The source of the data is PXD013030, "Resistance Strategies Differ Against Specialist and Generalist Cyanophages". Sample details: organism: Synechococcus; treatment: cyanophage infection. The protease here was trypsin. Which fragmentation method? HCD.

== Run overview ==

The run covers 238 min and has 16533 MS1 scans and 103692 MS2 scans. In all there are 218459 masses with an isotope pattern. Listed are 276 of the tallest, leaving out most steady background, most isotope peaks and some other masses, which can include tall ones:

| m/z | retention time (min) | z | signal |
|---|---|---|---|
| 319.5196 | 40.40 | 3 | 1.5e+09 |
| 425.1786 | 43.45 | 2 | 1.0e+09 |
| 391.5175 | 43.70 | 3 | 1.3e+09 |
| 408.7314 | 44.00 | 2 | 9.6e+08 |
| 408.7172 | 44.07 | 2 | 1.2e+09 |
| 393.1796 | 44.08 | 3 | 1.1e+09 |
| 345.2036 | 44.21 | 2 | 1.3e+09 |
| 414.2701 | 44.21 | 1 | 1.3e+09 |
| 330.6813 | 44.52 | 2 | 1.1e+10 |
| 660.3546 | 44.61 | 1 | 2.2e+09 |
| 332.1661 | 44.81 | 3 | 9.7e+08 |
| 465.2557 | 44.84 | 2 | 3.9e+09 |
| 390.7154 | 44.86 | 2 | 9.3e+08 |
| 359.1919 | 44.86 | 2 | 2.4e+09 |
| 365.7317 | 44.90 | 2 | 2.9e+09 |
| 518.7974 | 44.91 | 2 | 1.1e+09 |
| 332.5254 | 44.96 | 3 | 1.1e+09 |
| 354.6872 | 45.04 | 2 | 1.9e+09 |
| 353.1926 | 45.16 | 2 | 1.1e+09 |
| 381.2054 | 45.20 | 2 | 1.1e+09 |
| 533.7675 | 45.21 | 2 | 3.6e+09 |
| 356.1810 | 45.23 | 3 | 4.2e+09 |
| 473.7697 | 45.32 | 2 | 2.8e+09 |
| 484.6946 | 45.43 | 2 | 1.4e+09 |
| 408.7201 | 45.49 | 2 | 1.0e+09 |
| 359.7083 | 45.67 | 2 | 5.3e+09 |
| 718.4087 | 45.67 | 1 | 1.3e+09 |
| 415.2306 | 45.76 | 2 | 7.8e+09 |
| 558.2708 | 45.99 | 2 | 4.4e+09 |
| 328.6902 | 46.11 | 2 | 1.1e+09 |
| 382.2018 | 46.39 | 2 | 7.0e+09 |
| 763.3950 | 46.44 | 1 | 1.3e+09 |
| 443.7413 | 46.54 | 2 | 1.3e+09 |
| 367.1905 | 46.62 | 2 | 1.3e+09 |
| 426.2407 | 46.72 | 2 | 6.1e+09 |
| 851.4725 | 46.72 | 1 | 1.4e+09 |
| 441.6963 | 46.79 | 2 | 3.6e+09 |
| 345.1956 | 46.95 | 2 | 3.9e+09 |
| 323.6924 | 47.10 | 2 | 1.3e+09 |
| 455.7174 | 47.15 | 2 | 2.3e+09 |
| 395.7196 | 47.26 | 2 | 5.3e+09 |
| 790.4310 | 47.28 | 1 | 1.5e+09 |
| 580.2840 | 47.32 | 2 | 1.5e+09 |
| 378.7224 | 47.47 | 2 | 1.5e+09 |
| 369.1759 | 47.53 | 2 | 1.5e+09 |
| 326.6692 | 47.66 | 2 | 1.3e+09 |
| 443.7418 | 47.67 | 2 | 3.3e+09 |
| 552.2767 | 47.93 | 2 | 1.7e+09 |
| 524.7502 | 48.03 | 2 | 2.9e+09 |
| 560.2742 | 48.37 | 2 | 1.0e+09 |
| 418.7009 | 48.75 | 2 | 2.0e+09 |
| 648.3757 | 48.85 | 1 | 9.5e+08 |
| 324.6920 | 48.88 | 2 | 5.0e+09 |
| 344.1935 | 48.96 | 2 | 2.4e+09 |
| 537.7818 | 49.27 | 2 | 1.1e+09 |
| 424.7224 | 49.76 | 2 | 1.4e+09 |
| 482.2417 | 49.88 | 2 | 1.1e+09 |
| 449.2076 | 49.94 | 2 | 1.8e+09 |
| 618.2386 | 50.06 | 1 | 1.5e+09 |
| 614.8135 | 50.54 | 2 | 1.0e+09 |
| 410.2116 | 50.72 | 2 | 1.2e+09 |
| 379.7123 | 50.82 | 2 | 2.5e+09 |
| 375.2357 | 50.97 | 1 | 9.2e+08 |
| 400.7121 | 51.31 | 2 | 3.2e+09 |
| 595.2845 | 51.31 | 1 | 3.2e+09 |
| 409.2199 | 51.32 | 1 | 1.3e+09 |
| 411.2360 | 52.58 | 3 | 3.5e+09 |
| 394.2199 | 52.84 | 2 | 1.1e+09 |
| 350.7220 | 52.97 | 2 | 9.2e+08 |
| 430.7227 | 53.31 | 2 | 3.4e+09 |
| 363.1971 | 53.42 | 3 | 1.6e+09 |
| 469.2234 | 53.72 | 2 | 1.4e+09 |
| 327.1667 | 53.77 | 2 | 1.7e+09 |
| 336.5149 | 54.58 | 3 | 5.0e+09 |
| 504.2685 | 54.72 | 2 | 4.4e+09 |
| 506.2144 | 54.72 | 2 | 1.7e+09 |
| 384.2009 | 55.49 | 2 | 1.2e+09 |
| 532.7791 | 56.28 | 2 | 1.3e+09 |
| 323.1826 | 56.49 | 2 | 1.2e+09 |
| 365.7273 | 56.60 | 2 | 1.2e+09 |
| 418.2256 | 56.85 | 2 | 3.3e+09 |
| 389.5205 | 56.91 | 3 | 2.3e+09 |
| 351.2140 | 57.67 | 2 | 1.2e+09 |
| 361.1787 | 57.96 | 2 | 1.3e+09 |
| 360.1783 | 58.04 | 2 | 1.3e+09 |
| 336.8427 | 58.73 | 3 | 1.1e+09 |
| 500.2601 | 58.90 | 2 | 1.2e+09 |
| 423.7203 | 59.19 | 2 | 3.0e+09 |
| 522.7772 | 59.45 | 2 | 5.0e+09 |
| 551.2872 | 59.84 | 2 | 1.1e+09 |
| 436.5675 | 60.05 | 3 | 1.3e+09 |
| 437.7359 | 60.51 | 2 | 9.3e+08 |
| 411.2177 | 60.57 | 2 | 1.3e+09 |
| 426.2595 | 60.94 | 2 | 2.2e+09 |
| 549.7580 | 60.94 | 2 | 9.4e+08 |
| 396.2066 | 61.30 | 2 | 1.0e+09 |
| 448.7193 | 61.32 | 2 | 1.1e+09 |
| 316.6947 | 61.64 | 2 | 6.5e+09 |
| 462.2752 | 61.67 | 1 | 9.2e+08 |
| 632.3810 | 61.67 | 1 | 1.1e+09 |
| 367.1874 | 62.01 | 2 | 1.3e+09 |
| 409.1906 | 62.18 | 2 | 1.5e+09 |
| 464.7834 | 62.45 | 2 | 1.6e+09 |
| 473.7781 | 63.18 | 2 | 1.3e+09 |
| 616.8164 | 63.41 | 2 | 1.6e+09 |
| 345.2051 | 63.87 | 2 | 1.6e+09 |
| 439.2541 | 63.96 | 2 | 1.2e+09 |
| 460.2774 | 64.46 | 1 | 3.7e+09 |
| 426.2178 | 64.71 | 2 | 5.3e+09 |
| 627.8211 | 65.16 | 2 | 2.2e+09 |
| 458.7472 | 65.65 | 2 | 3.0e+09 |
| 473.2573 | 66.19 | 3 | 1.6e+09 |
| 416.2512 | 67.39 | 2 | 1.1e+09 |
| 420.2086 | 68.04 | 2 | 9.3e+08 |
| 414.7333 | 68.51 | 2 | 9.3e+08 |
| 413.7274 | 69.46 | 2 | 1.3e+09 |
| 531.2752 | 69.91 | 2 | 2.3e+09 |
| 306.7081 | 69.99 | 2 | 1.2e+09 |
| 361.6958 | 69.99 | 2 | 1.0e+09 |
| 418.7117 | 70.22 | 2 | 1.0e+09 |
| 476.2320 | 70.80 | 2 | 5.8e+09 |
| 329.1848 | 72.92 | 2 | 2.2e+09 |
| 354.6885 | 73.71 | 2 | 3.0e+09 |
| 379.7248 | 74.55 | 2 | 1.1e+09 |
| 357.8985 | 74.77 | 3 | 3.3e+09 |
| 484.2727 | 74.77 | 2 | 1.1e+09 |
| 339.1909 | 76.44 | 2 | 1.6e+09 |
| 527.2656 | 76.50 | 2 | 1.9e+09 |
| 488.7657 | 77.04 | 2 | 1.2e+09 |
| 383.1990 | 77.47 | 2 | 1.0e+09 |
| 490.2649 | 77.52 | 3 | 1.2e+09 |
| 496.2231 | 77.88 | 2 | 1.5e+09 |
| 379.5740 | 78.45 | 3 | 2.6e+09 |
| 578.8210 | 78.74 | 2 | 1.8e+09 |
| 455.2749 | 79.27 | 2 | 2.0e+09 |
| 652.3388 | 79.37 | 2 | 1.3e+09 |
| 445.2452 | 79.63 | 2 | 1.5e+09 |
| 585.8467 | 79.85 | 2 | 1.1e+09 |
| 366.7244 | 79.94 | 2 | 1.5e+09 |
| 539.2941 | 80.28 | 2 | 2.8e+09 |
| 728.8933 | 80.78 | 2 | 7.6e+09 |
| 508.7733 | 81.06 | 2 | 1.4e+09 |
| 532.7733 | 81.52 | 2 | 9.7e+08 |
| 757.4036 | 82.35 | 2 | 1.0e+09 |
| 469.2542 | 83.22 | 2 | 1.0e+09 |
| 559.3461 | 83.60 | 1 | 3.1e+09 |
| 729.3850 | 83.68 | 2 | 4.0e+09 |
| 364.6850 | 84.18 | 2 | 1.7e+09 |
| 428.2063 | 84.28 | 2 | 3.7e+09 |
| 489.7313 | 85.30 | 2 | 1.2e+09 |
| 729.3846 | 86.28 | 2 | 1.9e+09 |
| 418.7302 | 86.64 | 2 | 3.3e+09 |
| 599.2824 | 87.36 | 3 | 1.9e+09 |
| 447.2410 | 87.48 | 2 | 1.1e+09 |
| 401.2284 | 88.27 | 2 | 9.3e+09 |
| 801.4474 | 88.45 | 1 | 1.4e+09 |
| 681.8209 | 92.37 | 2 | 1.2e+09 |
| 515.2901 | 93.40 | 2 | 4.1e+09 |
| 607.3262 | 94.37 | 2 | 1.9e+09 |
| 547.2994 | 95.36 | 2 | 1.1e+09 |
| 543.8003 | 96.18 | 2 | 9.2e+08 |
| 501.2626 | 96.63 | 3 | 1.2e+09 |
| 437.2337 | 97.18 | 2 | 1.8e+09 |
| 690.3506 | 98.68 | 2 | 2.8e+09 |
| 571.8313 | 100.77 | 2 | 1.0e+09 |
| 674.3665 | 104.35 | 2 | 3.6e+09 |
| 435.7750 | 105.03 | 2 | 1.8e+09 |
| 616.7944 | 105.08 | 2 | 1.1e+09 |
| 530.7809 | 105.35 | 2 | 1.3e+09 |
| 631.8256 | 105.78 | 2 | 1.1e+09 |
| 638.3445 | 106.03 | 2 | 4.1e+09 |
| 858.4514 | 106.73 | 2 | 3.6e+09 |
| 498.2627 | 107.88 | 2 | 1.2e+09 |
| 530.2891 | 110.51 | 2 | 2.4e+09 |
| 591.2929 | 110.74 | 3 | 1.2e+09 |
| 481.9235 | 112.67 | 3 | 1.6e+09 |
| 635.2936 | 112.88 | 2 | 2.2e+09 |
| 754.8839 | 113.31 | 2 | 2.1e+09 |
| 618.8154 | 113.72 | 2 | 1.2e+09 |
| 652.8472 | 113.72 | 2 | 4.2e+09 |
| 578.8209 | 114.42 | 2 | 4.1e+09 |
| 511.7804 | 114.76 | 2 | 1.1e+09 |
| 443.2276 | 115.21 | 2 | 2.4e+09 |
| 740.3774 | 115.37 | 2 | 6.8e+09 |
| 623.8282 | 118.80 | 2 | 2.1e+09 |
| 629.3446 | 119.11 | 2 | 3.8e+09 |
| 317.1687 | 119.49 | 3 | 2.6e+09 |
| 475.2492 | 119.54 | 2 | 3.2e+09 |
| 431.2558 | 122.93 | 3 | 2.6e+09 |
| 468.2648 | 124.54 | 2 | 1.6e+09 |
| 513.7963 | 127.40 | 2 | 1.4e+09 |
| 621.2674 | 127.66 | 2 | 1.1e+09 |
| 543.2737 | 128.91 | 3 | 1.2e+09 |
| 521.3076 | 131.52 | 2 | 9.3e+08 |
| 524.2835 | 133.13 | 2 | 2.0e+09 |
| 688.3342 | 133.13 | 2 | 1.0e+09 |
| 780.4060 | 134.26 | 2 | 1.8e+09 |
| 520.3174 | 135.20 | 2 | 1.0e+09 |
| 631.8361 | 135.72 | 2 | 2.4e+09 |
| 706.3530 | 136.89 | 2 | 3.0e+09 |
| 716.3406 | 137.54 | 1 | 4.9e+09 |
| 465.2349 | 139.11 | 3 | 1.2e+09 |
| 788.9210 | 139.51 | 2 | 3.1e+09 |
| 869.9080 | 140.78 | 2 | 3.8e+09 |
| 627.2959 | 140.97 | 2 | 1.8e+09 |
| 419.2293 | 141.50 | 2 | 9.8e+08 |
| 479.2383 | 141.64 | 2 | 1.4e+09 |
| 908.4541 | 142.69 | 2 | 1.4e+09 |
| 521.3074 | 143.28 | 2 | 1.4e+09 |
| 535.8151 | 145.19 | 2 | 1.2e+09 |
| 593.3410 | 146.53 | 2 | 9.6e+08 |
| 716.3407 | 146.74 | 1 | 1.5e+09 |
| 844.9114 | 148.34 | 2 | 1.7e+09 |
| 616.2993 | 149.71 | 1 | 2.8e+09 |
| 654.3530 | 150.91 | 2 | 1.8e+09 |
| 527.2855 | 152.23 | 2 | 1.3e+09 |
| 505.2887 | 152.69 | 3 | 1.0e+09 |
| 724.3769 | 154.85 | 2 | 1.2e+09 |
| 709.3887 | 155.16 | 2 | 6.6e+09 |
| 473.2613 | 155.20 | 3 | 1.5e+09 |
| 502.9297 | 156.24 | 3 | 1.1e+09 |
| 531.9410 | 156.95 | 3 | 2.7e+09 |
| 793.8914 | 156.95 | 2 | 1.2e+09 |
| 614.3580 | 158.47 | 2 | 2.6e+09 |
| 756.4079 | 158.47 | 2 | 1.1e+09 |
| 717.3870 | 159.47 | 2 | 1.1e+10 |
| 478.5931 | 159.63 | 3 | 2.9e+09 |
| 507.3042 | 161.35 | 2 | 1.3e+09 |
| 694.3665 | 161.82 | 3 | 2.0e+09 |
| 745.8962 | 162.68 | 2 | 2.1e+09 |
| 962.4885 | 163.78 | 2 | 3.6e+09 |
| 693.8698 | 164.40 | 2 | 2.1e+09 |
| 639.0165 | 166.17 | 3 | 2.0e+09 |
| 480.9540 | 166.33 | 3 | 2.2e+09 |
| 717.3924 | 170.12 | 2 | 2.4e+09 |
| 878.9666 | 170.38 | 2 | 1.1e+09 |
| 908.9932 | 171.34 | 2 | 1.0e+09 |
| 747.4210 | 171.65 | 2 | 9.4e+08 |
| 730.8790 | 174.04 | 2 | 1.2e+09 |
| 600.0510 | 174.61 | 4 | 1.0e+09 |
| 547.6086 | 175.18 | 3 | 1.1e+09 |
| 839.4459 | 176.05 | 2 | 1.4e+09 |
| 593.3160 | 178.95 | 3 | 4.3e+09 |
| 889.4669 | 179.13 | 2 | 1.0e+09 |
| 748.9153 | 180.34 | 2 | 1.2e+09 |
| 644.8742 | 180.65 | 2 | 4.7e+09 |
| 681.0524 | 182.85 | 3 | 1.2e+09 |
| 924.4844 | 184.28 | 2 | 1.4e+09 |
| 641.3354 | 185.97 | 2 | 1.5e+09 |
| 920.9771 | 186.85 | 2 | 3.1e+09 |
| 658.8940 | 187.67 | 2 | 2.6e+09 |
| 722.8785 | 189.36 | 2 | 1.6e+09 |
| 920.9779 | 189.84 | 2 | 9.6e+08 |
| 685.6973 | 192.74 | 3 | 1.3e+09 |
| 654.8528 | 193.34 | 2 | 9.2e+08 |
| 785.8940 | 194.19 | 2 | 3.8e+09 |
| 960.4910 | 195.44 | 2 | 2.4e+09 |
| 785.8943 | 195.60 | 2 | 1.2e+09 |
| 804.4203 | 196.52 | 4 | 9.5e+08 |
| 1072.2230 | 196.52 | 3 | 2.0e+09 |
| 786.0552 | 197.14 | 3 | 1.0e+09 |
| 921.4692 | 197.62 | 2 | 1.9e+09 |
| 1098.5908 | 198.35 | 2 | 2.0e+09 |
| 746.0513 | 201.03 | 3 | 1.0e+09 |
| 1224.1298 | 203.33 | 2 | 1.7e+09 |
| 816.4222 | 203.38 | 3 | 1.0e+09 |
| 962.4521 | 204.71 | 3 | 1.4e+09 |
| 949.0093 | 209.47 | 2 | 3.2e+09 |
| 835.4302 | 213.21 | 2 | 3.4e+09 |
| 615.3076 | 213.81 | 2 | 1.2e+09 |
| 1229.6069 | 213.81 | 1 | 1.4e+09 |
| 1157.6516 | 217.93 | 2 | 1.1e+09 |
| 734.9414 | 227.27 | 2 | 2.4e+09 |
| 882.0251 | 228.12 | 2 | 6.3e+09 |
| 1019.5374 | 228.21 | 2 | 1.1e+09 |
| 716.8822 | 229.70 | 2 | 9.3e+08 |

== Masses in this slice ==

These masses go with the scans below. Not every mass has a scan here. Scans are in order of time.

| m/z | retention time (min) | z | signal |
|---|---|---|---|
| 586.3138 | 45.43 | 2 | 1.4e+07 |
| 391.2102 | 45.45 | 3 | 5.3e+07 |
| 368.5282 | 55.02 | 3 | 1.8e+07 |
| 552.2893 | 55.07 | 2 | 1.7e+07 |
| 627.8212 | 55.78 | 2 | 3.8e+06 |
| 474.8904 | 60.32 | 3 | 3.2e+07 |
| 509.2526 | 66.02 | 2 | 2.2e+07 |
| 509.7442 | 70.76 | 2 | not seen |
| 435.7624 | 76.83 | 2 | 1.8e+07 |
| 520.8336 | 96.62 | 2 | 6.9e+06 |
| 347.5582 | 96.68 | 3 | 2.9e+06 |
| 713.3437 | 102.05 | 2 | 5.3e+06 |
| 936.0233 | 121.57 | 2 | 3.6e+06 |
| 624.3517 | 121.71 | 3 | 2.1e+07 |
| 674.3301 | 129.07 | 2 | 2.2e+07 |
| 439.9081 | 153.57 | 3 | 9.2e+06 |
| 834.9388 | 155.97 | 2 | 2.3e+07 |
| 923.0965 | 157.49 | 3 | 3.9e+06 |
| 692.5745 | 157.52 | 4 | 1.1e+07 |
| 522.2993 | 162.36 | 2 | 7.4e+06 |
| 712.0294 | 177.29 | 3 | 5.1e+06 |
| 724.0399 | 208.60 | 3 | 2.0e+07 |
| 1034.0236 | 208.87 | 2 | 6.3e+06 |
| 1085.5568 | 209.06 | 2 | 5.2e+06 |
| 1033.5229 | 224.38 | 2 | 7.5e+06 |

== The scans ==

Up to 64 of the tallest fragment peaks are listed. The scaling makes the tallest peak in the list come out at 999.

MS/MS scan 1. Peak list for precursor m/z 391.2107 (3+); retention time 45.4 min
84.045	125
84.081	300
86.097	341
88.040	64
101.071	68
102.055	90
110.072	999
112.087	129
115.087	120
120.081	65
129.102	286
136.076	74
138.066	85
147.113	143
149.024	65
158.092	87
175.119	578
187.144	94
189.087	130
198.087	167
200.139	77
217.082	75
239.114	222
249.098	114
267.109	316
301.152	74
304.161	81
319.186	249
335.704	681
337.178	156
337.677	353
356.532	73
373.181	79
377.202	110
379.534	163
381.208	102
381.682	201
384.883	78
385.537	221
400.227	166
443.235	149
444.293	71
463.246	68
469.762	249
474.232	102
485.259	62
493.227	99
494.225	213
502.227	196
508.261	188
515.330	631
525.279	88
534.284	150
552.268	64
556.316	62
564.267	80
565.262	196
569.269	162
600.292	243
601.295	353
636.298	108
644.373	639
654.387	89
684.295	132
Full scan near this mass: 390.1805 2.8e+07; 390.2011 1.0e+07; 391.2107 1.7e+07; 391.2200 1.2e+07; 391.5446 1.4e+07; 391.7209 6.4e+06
Best hit: SEREPLRER
Confidence: very high, 99%
Peak assignments: Imm-E-H2O = 84.045, Imm-L/I = 86.097, Imm-E = 102.055, Imm-R-NH3 = 112.087, y1-NH3 = 158.092, y1 = 175.119, a2 = 189.087, b2 = 217.082, y2 = 304.161, y7+++ = 319.186, y5++ = 335.704, b3 = 373.181, p-NH3+++ = 385.537, y6++ = 400.227, y3-NH3 = 443.235, y7-NH3++ = 469.762, a4 = 474.232, b4 = 502.227, y8-NH3++ = 534.284, y4-NH3 = 556.316

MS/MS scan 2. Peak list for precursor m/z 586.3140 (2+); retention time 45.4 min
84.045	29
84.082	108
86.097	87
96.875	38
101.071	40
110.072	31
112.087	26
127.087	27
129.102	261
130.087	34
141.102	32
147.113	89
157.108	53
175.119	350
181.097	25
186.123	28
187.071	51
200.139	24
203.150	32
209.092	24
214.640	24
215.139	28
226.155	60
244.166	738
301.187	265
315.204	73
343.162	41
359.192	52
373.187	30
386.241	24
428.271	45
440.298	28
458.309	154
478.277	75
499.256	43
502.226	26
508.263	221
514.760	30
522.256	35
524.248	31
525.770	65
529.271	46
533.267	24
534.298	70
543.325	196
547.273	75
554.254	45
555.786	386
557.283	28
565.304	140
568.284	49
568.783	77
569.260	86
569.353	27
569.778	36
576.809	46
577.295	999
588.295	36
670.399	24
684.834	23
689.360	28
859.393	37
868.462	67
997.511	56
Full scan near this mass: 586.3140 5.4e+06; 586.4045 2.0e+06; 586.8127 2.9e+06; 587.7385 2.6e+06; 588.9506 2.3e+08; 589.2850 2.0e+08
Same neutral mass as scan 1, in a different charge state and at about the same time. Recurring here: scan 1's b3, b4 and y1.
Best hit: SEREPLRER
Confidence: high, 90%
Peak assignments: Imm-E-H2O = 84.045, Imm-L/I = 86.097, Imm-R-NH3 = 112.087, y1-H2O = 157.108, y1 = 175.119, b3 = 373.187, y7++ = 478.277, b8++ = 499.256, b4 = 502.226, y5 = 670.399, b7 = 868.462, b8 = 997.511

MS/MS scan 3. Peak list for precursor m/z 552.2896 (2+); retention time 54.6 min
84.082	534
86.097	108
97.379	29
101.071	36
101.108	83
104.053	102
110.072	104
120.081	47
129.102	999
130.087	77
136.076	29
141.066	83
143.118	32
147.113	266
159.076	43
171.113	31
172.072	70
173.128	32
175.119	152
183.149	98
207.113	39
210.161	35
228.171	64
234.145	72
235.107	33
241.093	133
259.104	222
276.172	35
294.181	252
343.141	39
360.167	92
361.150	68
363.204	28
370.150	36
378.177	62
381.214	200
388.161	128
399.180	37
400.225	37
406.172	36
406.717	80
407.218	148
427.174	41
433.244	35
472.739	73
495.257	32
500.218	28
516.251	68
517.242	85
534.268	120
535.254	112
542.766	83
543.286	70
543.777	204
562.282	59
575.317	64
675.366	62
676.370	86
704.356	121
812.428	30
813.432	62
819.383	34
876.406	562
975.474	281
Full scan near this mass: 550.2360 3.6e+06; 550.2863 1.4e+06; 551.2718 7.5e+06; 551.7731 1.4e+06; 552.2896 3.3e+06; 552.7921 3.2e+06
Best hit: KVGDESLAER
Confidence: very high, 99%
Peak assignments: Imm-K-NH3 = 84.082, Imm-L/I = 86.097, a1 = 101.108, y1 = 175.119, b2-H2O = 210.161, b2 = 228.171, p-H2O++ = 543.286, p-NH3++ = 543.777, y5 = 575.317, y6 = 704.356, y7 = 819.383, y8 = 876.406, y9 = 975.474
Probably co-isolated: ASMHLEAGASK, 2+, precursor 551.27. Ions: y1 = 147.113, b2 = 159.076, y2 = 234.145, b4 = 427.174, y5 = 433.244, y6 = 562.282, y7 = 675.366, y8 = 812.428

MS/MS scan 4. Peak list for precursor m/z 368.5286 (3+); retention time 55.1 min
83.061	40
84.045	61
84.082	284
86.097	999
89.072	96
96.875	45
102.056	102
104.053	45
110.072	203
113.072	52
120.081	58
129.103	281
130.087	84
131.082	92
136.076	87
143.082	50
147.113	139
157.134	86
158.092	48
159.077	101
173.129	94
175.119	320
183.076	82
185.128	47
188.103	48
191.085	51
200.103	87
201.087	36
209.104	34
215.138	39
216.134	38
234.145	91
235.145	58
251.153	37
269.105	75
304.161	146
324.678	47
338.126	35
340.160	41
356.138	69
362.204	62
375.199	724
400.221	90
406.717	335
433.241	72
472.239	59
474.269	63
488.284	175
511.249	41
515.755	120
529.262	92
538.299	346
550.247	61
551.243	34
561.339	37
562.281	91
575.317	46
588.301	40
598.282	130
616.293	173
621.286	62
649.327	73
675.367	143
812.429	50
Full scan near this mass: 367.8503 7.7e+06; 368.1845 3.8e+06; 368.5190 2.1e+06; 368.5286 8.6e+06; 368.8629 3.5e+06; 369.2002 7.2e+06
Best hit: KVGDESLAER
Confidence: very high, 99%
Peak assignments: Imm-E-H2O = 84.045, Imm-K-NH3 = 84.082, Imm-L/I = 86.097, Imm-E = 102.056, internal-LA-CO = 157.134, y1-NH3 = 158.092, y1 = 175.119, internal-AE-H2O = 183.076, internal-LA = 185.128, y3++ = 188.103, internal-AE = 201.087, y2 = 304.161, y3 = 375.199, b4 = 400.221, y4 = 488.284, b5-H2O = 511.249, b5 = 529.262, y5 = 575.317, a6 = 588.301, b6-H2O = 598.282, b6 = 616.293
Probably co-isolated: ASMHLEAGASK, 3+, precursor 367.85. Ions: y1 = 147.113, b2 = 159.077, y2 = 234.145, y4 = 362.204, y5 = 433.241, y6 = 562.281, y7 = 675.367, y8 = 812.429

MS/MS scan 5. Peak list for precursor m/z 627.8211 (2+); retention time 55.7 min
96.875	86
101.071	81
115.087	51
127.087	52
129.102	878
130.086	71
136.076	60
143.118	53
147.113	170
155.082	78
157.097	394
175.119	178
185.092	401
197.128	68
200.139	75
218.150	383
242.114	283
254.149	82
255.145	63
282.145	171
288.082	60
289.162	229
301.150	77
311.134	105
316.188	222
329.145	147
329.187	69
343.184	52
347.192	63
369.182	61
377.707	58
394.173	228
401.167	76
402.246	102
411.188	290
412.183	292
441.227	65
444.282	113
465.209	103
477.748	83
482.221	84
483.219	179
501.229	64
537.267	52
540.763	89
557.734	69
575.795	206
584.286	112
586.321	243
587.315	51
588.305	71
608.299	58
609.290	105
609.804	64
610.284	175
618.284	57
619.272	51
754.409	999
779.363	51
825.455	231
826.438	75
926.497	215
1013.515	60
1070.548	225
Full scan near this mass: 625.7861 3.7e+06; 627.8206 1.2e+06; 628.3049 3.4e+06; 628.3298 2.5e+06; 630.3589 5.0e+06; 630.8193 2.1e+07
Best hit: (+26.02)-SAGSTAPAPEAAAK
Confidence: moderate, 70%
Peak assignments: y1-H2O = 129.102, y1-NH3 = 130.086, y1 = 147.113, a2 = 157.097, b2 = 185.092, y2-H2O = 200.139, y2 = 218.150, b3 = 242.114, a4 = 301.150, b4-H2O = 311.134, b4 = 329.145, y7++ = 329.187, y8++ = 377.707, b5-H2O = 412.183, b6-H2O = 483.219, b6 = 501.229, internal-PAPEAA = 537.267, y6 = 586.321, y8 = 754.409, y9 = 825.455, y10 = 926.497, y11 = 1013.515, y12 = 1070.548

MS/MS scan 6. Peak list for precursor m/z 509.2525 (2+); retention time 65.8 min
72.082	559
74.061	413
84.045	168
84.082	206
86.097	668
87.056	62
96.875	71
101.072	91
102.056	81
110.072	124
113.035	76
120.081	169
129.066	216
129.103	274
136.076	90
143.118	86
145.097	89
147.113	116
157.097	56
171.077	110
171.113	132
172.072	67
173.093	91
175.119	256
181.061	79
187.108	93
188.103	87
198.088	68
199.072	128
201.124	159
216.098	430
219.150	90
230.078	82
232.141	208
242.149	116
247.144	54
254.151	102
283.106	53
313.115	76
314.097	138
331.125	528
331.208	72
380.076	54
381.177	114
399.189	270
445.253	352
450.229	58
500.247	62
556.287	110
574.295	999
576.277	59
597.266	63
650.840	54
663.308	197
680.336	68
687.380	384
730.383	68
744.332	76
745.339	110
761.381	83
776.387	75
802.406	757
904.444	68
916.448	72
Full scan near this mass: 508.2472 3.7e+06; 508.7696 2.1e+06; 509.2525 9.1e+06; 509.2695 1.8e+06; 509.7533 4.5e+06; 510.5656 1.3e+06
Best hit: TNDIENVGR
Confidence: very high, 99%
Peak assignments: Imm-V = 72.082, a1 = 74.061, Imm-E-H2O = 84.045, Imm-L/I = 86.097, Imm-N = 87.056, Imm-E = 102.056, internal-VG-CO = 129.103, internal-VG = 157.097, y1 = 175.119, a2 = 188.103, b2-H2O = 198.088, b2-NH3 = 199.072, b2 = 216.098, internal-ND = 230.078, y2 = 232.141, b3-H2O = 313.115, b3-NH3 = 314.097, b3 = 331.125, y3 = 331.208, y4 = 445.253, p-H2O++ = 500.247, y5-H2O = 556.287, y5 = 574.295, y6 = 687.380, y7 = 802.406, y8 = 916.448

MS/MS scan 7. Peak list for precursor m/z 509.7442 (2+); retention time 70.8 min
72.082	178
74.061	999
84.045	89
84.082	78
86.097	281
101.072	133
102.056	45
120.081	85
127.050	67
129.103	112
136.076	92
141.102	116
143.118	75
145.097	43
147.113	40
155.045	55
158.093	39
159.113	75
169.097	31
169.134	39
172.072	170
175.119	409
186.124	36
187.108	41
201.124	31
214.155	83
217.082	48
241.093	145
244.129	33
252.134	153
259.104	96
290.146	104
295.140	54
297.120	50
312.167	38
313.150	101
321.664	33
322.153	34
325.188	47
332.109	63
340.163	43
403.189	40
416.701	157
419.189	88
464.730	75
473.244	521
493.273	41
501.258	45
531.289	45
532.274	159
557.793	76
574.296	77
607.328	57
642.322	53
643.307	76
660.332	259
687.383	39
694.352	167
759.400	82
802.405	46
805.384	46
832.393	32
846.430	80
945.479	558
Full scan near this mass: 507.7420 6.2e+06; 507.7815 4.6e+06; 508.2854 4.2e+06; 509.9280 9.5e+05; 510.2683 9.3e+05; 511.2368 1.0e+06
Best hit: TN(+0.98)DIENVGR
Confidence: low, 45%
Peak assignments: Imm-V = 72.082, a1 = 74.061, Imm-E-H2O = 84.045, Imm-L/I = 86.097, Imm-E = 102.056, y1-NH3 = 158.093, y1 = 175.119, b2 = 217.082, b3 = 332.109, y5 = 574.296, y6 = 687.383, y7 = 802.405

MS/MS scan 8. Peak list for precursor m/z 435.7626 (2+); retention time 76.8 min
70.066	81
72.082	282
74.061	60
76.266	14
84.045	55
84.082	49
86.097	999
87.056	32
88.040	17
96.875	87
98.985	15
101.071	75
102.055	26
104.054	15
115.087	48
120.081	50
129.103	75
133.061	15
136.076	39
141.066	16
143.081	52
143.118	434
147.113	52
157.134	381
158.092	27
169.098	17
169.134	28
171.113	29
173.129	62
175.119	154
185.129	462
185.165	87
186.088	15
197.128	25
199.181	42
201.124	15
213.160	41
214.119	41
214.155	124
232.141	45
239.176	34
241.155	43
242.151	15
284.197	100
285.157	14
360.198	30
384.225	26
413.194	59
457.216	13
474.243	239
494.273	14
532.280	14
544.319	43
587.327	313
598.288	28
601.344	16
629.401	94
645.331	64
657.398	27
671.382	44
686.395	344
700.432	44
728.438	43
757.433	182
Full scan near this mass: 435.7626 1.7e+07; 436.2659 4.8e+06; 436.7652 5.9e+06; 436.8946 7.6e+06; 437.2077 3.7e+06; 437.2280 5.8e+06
Best hit: IAVLNQGR
Confidence: very high, 99%
Peak assignments: Imm-V = 72.082, Imm-Q-NH3 = 84.045, Imm-L/I = 86.097, Imm-N = 87.056, Imm-Q = 101.071, internal-AV-CO = 143.118, a2 = 157.134, y1-NH3 = 158.092, internal-AV = 171.113, y1 = 175.119, b2 = 185.129, internal-VL-CO = 185.165, internal-QG = 186.088, internal-VL = 213.160, y2 = 232.141, b3 = 284.197, y3 = 360.198, y4-NH3 = 457.216, y4 = 474.243, y5 = 587.327, y6 = 686.395, y7 = 757.433

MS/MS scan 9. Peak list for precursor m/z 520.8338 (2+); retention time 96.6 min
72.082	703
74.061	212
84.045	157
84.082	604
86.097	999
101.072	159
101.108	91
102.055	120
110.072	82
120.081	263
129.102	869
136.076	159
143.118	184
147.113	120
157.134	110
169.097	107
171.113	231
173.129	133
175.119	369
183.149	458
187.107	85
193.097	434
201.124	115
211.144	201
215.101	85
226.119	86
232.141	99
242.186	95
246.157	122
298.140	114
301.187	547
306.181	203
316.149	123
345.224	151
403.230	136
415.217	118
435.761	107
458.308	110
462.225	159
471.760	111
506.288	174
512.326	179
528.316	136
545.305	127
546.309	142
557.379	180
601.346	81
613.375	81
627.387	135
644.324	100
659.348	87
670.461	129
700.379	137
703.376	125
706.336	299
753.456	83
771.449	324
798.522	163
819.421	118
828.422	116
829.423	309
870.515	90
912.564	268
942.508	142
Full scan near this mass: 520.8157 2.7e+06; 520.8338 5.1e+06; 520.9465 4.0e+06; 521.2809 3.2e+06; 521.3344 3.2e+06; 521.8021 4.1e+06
Best hit: KNQLVLIGR
Confidence: very high, 99%
Peak assignments: Imm-V = 72.082, Imm-Q-NH3 = 84.045, Imm-K-NH3 = 84.082, Imm-L/I = 86.097, Imm-Q = 101.072, a1 = 101.108, y1 = 175.119, b2-NH3 = 226.119, y2 = 232.141, y3 = 345.224, y4 = 458.308, y5 = 557.379, y6 = 670.461, y7 = 798.522, y8 = 912.564

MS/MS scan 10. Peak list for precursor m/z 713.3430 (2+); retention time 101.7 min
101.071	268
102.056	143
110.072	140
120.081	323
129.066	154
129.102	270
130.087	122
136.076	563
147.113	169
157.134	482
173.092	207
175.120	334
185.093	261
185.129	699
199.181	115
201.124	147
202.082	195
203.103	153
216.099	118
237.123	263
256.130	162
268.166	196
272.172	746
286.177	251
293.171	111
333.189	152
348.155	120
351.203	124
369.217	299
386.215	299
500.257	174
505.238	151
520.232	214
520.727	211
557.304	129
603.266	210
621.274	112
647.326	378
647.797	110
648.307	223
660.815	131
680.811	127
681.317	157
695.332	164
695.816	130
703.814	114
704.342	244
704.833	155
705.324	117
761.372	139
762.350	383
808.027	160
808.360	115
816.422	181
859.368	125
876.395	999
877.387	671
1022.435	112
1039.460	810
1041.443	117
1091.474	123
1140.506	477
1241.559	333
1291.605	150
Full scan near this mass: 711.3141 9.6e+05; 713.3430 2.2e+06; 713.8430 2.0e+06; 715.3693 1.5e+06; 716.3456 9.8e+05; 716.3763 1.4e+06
Best hit: LATTYNN(+0.98)FNNPR
Confidence: high, 90%
Not ruled out: LATTYN(+0.98)NFNNPR (very low, 5%)
Localization is not certain.
Peak assignments (first sequence): Imm-F = 120.081, Imm-Y = 136.076, a2 = 157.134, internal-AT = 173.092, y1 = 175.120, internal-TT-H2O = 185.093, b2 = 185.129, internal-TT = 203.103, b3-H2O = 268.166, y2 = 272.172, b3 = 286.177, b4-H2O = 369.217, y3 = 386.215, y4 = 500.257, y8++ = 520.232, y10++ = 621.274, y5 = 647.326, y11-H2O++ = 647.797, p-H2O++ = 704.342, p-NH3++ = 704.833, y6 = 762.350, y7-NH3 = 859.368, y7 = 876.395, y8-NH3 = 1022.435, y8 = 1039.460, y9 = 1140.506, y10 = 1241.559

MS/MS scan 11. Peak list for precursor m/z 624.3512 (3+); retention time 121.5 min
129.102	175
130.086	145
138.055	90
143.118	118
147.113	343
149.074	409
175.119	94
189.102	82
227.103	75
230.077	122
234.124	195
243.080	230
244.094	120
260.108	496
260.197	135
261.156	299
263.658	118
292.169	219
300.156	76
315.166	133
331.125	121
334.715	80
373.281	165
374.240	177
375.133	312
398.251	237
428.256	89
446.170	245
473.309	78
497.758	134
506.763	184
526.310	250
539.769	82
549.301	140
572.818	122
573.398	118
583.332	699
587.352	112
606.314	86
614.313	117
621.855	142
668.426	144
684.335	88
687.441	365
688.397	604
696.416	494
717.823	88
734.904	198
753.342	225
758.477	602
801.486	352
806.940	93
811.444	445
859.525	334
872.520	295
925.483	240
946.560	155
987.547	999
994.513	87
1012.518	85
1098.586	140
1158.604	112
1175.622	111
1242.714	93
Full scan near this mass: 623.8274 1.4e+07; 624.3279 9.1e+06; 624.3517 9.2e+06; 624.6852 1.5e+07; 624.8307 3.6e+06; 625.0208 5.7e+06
Best hit: RLQQGIDNSTANSILIK
Confidence: very high, 99%
Peak assignments: y1-H2O = 129.102, y1-NH3 = 130.086, y1 = 147.113, internal-DN = 230.077, y2 = 260.197, b4++ = 263.658, b5++ = 292.169, internal-NSI = 315.166, y3 = 373.281, b3 = 398.251, b9-H2O++ = 497.758, b9++ = 506.763, b4 = 526.310, y5 = 573.398, b5 = 583.332, b13-H2O++ = 684.335, y6 = 687.441, b6 = 696.416, y7 = 758.477, b7 = 811.444, y8 = 859.525, b8 = 925.483, y9 = 946.560, b9-H2O = 994.513, b9 = 1012.518, y11-NH3 = 1158.604, y11 = 1175.622
Probably co-isolated: MQDAITNVINK, 2+, precursor 623.83. Ions: b2 = 260.108, y2 = 261.156, y3 = 374.240, b3 = 375.133, b4 = 446.170, y4 = 473.309, y5 = 587.352, y6 = 688.397, y7 = 801.486, y8 = 872.520, y9 = 987.547

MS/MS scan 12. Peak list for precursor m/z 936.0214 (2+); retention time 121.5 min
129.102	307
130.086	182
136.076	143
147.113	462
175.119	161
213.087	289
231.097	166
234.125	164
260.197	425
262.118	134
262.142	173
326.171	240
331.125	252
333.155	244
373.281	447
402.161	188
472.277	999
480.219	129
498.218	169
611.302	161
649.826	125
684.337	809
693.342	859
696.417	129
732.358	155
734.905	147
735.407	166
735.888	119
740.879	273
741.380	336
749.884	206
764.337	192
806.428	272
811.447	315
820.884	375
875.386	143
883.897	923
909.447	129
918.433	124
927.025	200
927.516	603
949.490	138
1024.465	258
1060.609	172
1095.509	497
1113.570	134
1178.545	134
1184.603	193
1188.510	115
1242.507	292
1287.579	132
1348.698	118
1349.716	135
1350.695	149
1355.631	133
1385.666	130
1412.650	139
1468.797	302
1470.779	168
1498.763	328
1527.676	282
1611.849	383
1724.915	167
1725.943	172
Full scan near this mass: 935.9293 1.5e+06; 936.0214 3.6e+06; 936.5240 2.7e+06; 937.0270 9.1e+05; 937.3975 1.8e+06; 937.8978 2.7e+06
Same neutral mass as scan 11, in a different charge state and at about the same time. Shared peaks include that scan's b6, b7, y1, y2 and y3.
Best hit: RLQQGIDNSTANSILIK
Confidence: very high, 99%
Peak assignments: y1-H2O = 129.102, y1-NH3 = 130.086, y1 = 147.113, y2 = 260.197, y3 = 373.281, b12++ = 649.826, b13-H2O++ = 684.337, b13++ = 693.342, b6 = 696.417, b14-H2O++ = 740.879, b14-H2O++ 13C = 741.380, b14++ = 749.884, b15++ = 806.428, b7 = 811.447, p-H2O++ = 927.025, p-NH3++ = 927.516, y10 = 1060.609, b10 = 1113.570, b11 = 1184.603, b13 = 1385.666, b14 = 1498.763, b15 = 1611.849, b16 = 1724.915

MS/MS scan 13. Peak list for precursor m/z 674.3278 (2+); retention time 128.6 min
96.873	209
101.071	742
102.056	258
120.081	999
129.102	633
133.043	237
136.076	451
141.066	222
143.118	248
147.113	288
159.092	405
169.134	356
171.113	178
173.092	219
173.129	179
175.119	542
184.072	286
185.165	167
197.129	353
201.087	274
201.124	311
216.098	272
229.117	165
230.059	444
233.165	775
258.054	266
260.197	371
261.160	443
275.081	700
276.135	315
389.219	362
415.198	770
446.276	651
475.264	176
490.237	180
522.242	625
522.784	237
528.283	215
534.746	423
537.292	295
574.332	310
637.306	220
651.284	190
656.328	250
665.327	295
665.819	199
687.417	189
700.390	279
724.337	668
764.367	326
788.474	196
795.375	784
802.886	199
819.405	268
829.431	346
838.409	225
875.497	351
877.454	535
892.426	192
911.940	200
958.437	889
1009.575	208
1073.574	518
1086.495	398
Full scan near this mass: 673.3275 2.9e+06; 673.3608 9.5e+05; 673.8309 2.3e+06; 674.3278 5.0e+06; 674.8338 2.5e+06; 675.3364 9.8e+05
Best hit: C(+57.02)NPVLLEPMM(+15.99)K
Confidence: moderate, 65%
Not ruled out: C(+57.02)NPVLLEPM(+15.99)MK (very low, 35%)
Localization is not certain.
Peak assignments (first sequence): Imm-E = 102.056, y1-H2O = 129.102, a1 = 133.043, y1 = 147.113, b2-NH3 = 258.054, b2 = 275.081, y4 = 522.242, y9-H2O++ = 528.283, y9++ = 537.292, y5 = 651.284, p-H2O++ = 665.327, p-NH3++ = 665.819, y6 = 764.367, y7 = 877.454, y9-CH4SO = 1009.575, y9 = 1073.574

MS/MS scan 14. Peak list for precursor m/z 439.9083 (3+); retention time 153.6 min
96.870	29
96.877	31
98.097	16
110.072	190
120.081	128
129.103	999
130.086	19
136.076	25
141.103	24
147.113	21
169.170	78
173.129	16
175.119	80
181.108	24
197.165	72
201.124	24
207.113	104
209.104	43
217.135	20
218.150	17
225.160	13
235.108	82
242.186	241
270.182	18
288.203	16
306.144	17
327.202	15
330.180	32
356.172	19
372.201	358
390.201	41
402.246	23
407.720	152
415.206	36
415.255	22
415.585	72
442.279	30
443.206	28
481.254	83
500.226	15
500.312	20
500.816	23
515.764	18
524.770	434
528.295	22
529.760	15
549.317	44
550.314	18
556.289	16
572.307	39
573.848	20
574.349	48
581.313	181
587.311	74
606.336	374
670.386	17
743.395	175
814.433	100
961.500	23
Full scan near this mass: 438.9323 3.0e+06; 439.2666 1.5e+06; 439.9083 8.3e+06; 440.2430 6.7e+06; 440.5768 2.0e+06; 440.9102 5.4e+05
Best hit: (+57.02)-VLSFAHGFNIR
Confidence: high, 85%
Peak assignments: Imm-H = 110.072, Imm-F = 120.081, a1 = 129.103, internal-LS-CO = 173.129, y1 = 175.119, internal-AH-CO = 181.108, internal-LS = 201.124, internal-SF-CO = 207.113, internal-AH = 209.104, internal-SF = 235.108, a2 = 242.186, b2 = 270.182, y2 = 288.203, internal-SFA = 306.144, internal-FAH = 356.172, y6++ = 372.201, y3 = 402.246, y7++ = 407.720, internal-SFAH = 443.206, y8++ = 481.254, b9++ = 515.764, y9++ = 524.770, y4 = 549.317, b10++ = 572.307, y10++ = 581.313, y5 = 606.336, y6 = 743.395, y7 = 814.433, y8 = 961.500

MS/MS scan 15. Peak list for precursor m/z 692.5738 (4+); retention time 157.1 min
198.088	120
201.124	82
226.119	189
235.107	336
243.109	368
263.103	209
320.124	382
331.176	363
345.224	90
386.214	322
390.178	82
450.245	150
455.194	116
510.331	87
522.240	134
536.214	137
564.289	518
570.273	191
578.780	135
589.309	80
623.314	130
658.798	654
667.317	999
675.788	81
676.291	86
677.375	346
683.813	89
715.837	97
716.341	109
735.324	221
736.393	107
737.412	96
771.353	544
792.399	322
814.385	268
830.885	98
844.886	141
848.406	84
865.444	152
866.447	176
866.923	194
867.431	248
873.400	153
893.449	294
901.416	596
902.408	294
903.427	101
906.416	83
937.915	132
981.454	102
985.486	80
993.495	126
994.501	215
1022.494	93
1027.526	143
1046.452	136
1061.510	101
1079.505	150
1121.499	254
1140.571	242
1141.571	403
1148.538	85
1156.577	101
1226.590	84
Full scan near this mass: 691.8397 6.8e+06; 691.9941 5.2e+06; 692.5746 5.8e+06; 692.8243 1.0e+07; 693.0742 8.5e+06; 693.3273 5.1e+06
Best hit: RM(+15.99)PDYINHIC(+57.02)PQFGETDINFQR
Confidence: very high, 99%
Peak assignments: internal-NFQ = 390.178, y3 = 450.245, b8++ = 522.240, y4 = 564.289, b9-NH3++ = 570.273, b9++ = 578.780, b10++ = 658.798, y5 = 677.375, b12++ = 771.353, y6 = 792.399, b13++ = 844.886, b14++ = 873.400, y7 = 893.449, b7 = 906.416, b15++ = 937.915, y8 = 1022.494, y9-H2O = 1061.510, y9 = 1079.505, y10 = 1226.590

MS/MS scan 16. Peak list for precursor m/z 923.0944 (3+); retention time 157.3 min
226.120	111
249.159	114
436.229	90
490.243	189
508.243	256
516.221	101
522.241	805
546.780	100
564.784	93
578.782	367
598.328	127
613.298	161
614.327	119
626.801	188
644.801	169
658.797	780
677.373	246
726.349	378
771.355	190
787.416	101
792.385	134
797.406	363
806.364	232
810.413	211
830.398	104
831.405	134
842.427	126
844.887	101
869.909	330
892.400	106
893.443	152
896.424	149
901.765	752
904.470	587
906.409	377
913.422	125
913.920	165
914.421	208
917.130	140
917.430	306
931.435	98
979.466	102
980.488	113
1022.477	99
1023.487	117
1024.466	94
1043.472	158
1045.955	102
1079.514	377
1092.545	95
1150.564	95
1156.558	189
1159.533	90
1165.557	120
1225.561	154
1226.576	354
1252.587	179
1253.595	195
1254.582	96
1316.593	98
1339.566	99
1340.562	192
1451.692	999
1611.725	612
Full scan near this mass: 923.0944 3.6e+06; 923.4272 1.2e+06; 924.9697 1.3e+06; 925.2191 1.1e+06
Same neutral mass as scan 15, at another charge and at about the same time. Recurring here: that scan's b9++, b10++, b12++, b13++, y5, y7, y9 and y10.
Best hit: RM(+15.99)PDYINHIC(+57.02)PQFGETDINFQR
Confidence: very high, 99%
Peak assignments: internal-PQ = 226.120, b4 = 516.221, b8++ = 522.241, b9++ = 578.782, b10++ = 658.797, y5 = 677.373, y12++ = 726.349, b12++ = 771.355, y13++ = 806.364, b13++ = 844.887, y7 = 893.443, p-CH4SO+++ = 901.765, b7 = 906.409, p-NH3+++ = 917.430, y15++ = 931.435, b8 = 1043.472, b17++ = 1045.955, y9 = 1079.514, b9 = 1156.558, b19++ = 1159.533, y10 = 1226.576, b10-CH4SO = 1252.587, b10-CH4SO 13C = 1253.595, b10 = 1316.593, y12 = 1451.692, y13 = 1611.725

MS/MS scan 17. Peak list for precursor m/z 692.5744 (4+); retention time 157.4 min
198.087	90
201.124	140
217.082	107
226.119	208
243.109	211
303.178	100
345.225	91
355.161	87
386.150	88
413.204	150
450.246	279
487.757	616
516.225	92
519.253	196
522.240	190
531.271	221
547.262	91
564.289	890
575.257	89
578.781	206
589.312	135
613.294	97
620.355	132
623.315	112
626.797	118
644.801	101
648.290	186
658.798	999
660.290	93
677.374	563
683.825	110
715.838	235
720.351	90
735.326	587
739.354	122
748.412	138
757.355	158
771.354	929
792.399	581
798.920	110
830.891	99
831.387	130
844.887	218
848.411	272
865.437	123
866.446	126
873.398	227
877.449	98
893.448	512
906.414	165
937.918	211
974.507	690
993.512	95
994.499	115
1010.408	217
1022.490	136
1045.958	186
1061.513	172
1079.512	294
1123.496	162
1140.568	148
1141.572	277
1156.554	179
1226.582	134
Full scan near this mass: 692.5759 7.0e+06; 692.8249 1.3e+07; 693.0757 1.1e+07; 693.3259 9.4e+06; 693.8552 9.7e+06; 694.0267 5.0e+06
Same precursor as scan 15 and at about the same time. Recurring here: scan 15's y3, y4, y5, y6, y7, y8, y9 and y10.
Best hit: RM(+15.99)PDYINHIC(+57.02)PQFGETDINFQR
Confidence: very high, 99%
Peak assignments: internal-TD = 217.082, internal-PQ = 226.119, y2 = 303.178, internal-C(+57.02)PQ = 386.150, y3 = 450.246, b4 = 516.225, b8++ = 522.240, y4-NH3 = 547.262, y4 = 564.289, b9++ = 578.781, b10++ = 658.798, y5 = 677.374, b12++ = 771.354, y6 = 792.399, b13++ = 844.887, b14++ = 873.398, y7 = 893.448, b7 = 906.414, b15++ = 937.918, y8 = 1022.490, b17++ = 1045.958, y9 = 1079.512, b9 = 1156.554, y10 = 1226.582

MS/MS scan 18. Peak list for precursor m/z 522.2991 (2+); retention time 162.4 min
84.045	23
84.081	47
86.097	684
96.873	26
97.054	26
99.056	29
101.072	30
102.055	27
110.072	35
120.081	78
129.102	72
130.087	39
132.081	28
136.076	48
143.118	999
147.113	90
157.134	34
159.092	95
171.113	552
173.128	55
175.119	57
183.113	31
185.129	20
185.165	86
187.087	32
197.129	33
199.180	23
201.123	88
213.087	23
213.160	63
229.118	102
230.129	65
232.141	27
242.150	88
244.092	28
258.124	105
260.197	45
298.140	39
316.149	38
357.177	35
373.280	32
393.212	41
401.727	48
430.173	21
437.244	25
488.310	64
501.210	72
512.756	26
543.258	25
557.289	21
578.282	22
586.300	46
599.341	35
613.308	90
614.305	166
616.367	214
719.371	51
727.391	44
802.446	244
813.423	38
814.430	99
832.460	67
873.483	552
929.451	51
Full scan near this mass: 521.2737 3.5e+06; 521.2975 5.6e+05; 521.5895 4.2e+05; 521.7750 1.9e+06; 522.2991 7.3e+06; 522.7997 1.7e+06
Best hit: AVAWQDIIK
Confidence: very high, 99%
Peak assignments: Imm-Q-NH3 = 84.045, Imm-K-NH3 = 84.081, Imm-L/I = 86.097, Imm-Q = 101.072, y1-H2O = 129.102, y1-NH3 = 130.087, a2 = 143.118, y1 = 147.113, Imm-W = 159.092, b2 = 171.113, internal-DI-CO = 201.123, internal-DI = 229.118, internal-AW-CO = 230.129, b3 = 242.150, internal-QD = 244.092, internal-AW = 258.124, y2 = 260.197, internal-QDI = 357.177, y3 = 373.280, y6-NH3++ = 393.212, y6++ = 401.727, internal-WQD = 430.173, y7++ = 437.244, y4 = 488.310, internal-AWQD = 501.210, internal-WQDI = 543.258, y5-NH3 = 599.341, y5 = 616.367, y6 = 802.446, y7 = 873.483

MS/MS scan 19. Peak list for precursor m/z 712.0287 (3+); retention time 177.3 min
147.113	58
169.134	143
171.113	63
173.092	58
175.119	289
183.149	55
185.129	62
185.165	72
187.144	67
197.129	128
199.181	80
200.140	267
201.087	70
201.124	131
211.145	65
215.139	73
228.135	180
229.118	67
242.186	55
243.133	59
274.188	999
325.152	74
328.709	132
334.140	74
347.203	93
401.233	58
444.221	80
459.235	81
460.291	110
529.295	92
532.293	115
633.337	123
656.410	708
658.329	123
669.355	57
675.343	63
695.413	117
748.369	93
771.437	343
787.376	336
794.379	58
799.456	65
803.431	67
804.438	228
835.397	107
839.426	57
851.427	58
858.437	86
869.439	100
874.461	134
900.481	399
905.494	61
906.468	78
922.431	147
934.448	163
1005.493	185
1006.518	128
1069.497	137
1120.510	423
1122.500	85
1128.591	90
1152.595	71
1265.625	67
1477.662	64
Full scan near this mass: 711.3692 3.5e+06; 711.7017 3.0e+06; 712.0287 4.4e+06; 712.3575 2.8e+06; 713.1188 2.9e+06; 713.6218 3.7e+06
Best hit: RMIQEEFADLEDPVLTAR as its M+1 isotope
Confidence: very high, 99%
Peak assignments: internal-PV-CO = 169.134, internal-TA = 173.092, y1 = 175.119, internal-LT-CO = 187.144, internal-PV = 197.129, internal-DL-CO = 201.124, internal-LT = 215.139, internal-DL = 229.118, internal-LE = 243.133, y6++ = 328.709, internal-FAD = 334.140, y3 = 347.203, b3 = 401.233, y4 = 460.291, b4 = 529.295, y6 = 656.410, b5 = 658.329, y7 = 771.437, b6 = 787.376, y14-NH3++ = 794.379, y8 = 900.481, b7 = 934.448, b8 = 1005.493, b9 = 1120.510, y10 = 1128.591, b12 = 1477.662

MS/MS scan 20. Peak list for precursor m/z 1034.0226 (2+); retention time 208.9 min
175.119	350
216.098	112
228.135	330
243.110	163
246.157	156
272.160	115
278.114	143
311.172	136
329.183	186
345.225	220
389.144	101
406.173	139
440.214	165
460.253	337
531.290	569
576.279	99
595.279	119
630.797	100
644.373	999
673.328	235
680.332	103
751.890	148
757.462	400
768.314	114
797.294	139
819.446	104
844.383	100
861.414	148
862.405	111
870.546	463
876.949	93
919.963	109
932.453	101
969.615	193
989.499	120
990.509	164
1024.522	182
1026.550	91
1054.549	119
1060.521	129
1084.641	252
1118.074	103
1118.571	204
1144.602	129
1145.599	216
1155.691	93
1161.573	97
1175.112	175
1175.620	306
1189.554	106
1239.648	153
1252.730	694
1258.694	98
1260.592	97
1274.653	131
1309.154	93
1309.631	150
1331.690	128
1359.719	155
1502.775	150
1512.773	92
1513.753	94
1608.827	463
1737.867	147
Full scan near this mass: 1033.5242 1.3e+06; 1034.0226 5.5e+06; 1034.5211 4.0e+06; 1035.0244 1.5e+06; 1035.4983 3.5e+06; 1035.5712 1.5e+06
Best hit: NYISSVQ(+0.98)ITAAETVGVEER
Confidence: low, 55%
Not ruled out: NYISSVQITAAETVGVEER as its M+1 isotope (very low, 10%)
Deamidation and a 13C precursor both add about 1 Da.
Peak assignments (first sequence): y1 = 175.119, b2 = 278.114, y14++ = 751.890, y9 = 989.499, y10 = 1060.521, y11 = 1161.573, y12 = 1274.653, y14 = 1502.775

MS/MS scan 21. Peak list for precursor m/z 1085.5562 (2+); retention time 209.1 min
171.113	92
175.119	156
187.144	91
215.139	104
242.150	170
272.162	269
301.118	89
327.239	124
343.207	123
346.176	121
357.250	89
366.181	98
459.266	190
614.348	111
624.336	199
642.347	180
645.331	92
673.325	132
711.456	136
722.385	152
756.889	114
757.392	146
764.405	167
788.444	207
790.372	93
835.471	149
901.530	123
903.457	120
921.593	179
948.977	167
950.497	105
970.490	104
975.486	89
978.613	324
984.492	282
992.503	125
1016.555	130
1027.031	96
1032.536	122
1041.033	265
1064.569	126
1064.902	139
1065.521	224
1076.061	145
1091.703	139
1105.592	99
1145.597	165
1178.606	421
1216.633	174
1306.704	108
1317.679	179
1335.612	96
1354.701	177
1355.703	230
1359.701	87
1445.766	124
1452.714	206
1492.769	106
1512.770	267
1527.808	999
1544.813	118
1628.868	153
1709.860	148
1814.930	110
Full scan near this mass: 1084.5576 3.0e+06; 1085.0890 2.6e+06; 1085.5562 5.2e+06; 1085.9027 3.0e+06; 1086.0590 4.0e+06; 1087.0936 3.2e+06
Best hit: VSVGLEHIDDIKADFEQALA
Confidence: very high, 99%
Peak assignments: internal-HID = 366.181, b7 = 722.385, b8 = 835.471, b17++ = 948.977, b9 = 950.497, y9-NH3 = 975.486, b18++ = 984.492, y9 = 992.503, b19++ = 1041.033, b10 = 1065.521, y10 = 1105.592, b11 = 1178.606, b12 = 1306.704, b14 = 1492.769

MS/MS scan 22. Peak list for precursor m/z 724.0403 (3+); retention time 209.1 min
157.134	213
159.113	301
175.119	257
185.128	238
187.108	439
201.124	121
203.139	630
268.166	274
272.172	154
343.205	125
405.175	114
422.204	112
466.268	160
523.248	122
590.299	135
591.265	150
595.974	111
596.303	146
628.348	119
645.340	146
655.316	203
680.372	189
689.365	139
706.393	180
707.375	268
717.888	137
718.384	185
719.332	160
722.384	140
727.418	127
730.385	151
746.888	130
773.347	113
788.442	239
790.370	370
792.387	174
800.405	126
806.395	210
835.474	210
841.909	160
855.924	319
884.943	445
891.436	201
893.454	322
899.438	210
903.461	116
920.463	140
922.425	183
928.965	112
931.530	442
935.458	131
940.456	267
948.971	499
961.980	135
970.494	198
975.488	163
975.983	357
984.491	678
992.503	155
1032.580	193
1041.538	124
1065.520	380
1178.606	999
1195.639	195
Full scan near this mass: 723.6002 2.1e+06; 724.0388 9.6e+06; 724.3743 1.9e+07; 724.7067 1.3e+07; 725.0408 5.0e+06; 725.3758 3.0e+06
Same neutral mass as scan 21, at another charge and at about the same time. Recurring here: scan 21's b7, b8, b10, b11, b17++, b18++ and y9.
Best hit: VSVGLEHIDDIKADFEQALA
Confidence: very high, 99%
Peak assignments: a2 = 159.113, y2-H2O = 185.128, b2 = 187.108, y2 = 203.139, b3-H2O = 268.166, internal-FEQ = 405.175, b12-NH3++ = 645.340, b13-H2O++ = 680.372, b7 = 722.384, b14++ = 746.888, b8 = 835.474, b16++ = 884.943, b17-NH3++ = 940.456, b17++ = 948.971, y9-NH3 = 975.488, b18-NH3++ = 975.983, b18++ = 984.491, y9 = 992.503, b10 = 1065.520, b11 = 1178.606

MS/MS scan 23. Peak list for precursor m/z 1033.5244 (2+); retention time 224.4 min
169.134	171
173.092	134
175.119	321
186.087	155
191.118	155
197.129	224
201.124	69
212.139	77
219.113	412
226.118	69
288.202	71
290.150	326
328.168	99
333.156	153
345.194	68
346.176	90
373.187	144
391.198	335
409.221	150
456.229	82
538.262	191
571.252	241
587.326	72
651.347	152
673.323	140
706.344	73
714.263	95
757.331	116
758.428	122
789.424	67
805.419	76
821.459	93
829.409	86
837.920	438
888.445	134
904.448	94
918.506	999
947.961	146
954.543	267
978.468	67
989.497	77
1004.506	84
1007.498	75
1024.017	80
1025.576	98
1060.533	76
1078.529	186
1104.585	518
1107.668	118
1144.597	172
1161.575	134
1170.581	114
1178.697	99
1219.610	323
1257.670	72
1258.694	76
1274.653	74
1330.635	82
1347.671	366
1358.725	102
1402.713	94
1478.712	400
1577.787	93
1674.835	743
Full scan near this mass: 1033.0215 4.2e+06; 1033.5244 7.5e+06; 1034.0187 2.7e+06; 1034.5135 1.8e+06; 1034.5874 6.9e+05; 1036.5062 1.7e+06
Best hit: FAATPVMQDWPGLIEAYR as its M+1 isotope
Confidence: high, 90%
Peak assignments: internal-PV-CO = 169.134, internal-AT = 173.092, y1 = 175.119, a2 = 191.118, internal-PV = 197.129, b2 = 219.113, b3 = 290.150, internal-PVM = 328.168, b4-H2O = 373.187, b4 = 391.198, y3 = 409.221, internal-PVMQ = 456.229, y4 = 538.262, internal-PVMQD = 571.252, b6 = 587.326, y5 = 651.347, internal-PVMQDW = 757.331, y7 = 821.459, y14-NH3++ = 829.409, y14++ = 837.920, y15++ = 888.445, y8 = 918.506, p-H2O++ = 1024.017, y9 = 1104.585, y10 = 1219.610, y11-NH3 = 1330.635, y11 = 1347.671, y12 = 1478.712, y13 = 1577.787, y14 = 1674.835

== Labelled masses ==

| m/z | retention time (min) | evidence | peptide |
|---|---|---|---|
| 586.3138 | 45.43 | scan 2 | SEREPLRER |
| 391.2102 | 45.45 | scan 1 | SEREPLRER |
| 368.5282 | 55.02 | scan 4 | KVGDESLAER |
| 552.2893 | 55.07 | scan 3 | KVGDESLAER |
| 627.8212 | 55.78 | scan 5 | (+26.02)-SAGSTAPAPEAAAK (uncertain) |
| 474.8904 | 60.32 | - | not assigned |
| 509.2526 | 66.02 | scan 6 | TNDIENVGR |
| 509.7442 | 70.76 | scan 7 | TN(+0.98)DIENVGR (only a guess) |
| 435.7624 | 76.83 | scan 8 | IAVLNQGR |
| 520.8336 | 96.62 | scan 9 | KNQLVLIGR |
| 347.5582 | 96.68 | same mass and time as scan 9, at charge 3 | KNQLVLIGR |
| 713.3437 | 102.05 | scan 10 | LATTYNN(+0.98)FNNPR (site uncertain) |
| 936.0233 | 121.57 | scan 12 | RLQQGIDNSTANSILIK |
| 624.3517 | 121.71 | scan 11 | RLQQGIDNSTANSILIK |
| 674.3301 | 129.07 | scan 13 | C(+57.02)NPVLLEPMM(+15.99)K (site uncertain) |
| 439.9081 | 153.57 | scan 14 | (+57.02)-VLSFAHGFNIR |
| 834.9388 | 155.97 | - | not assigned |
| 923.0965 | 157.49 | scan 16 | RM(+15.99)PDYINHIC(+57.02)PQFGETDINFQR |
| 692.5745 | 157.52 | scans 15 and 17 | RM(+15.99)PDYINHIC(+57.02)PQFGETDINFQR |
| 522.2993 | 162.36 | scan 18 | AVAWQDIIK |
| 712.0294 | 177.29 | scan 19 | RMIQEEFADLEDPVLTAR as its M+1 isotope |
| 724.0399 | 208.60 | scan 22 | VSVGLEHIDDIKADFEQALA |
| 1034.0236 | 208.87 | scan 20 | NYISSVQ(+0.98)ITAAETVGVEER (uncertain) |
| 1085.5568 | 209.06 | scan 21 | VSVGLEHIDDIKADFEQALA |
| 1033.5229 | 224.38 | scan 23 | FAATPVMQDWPGLIEAYR as its M+1 isotope |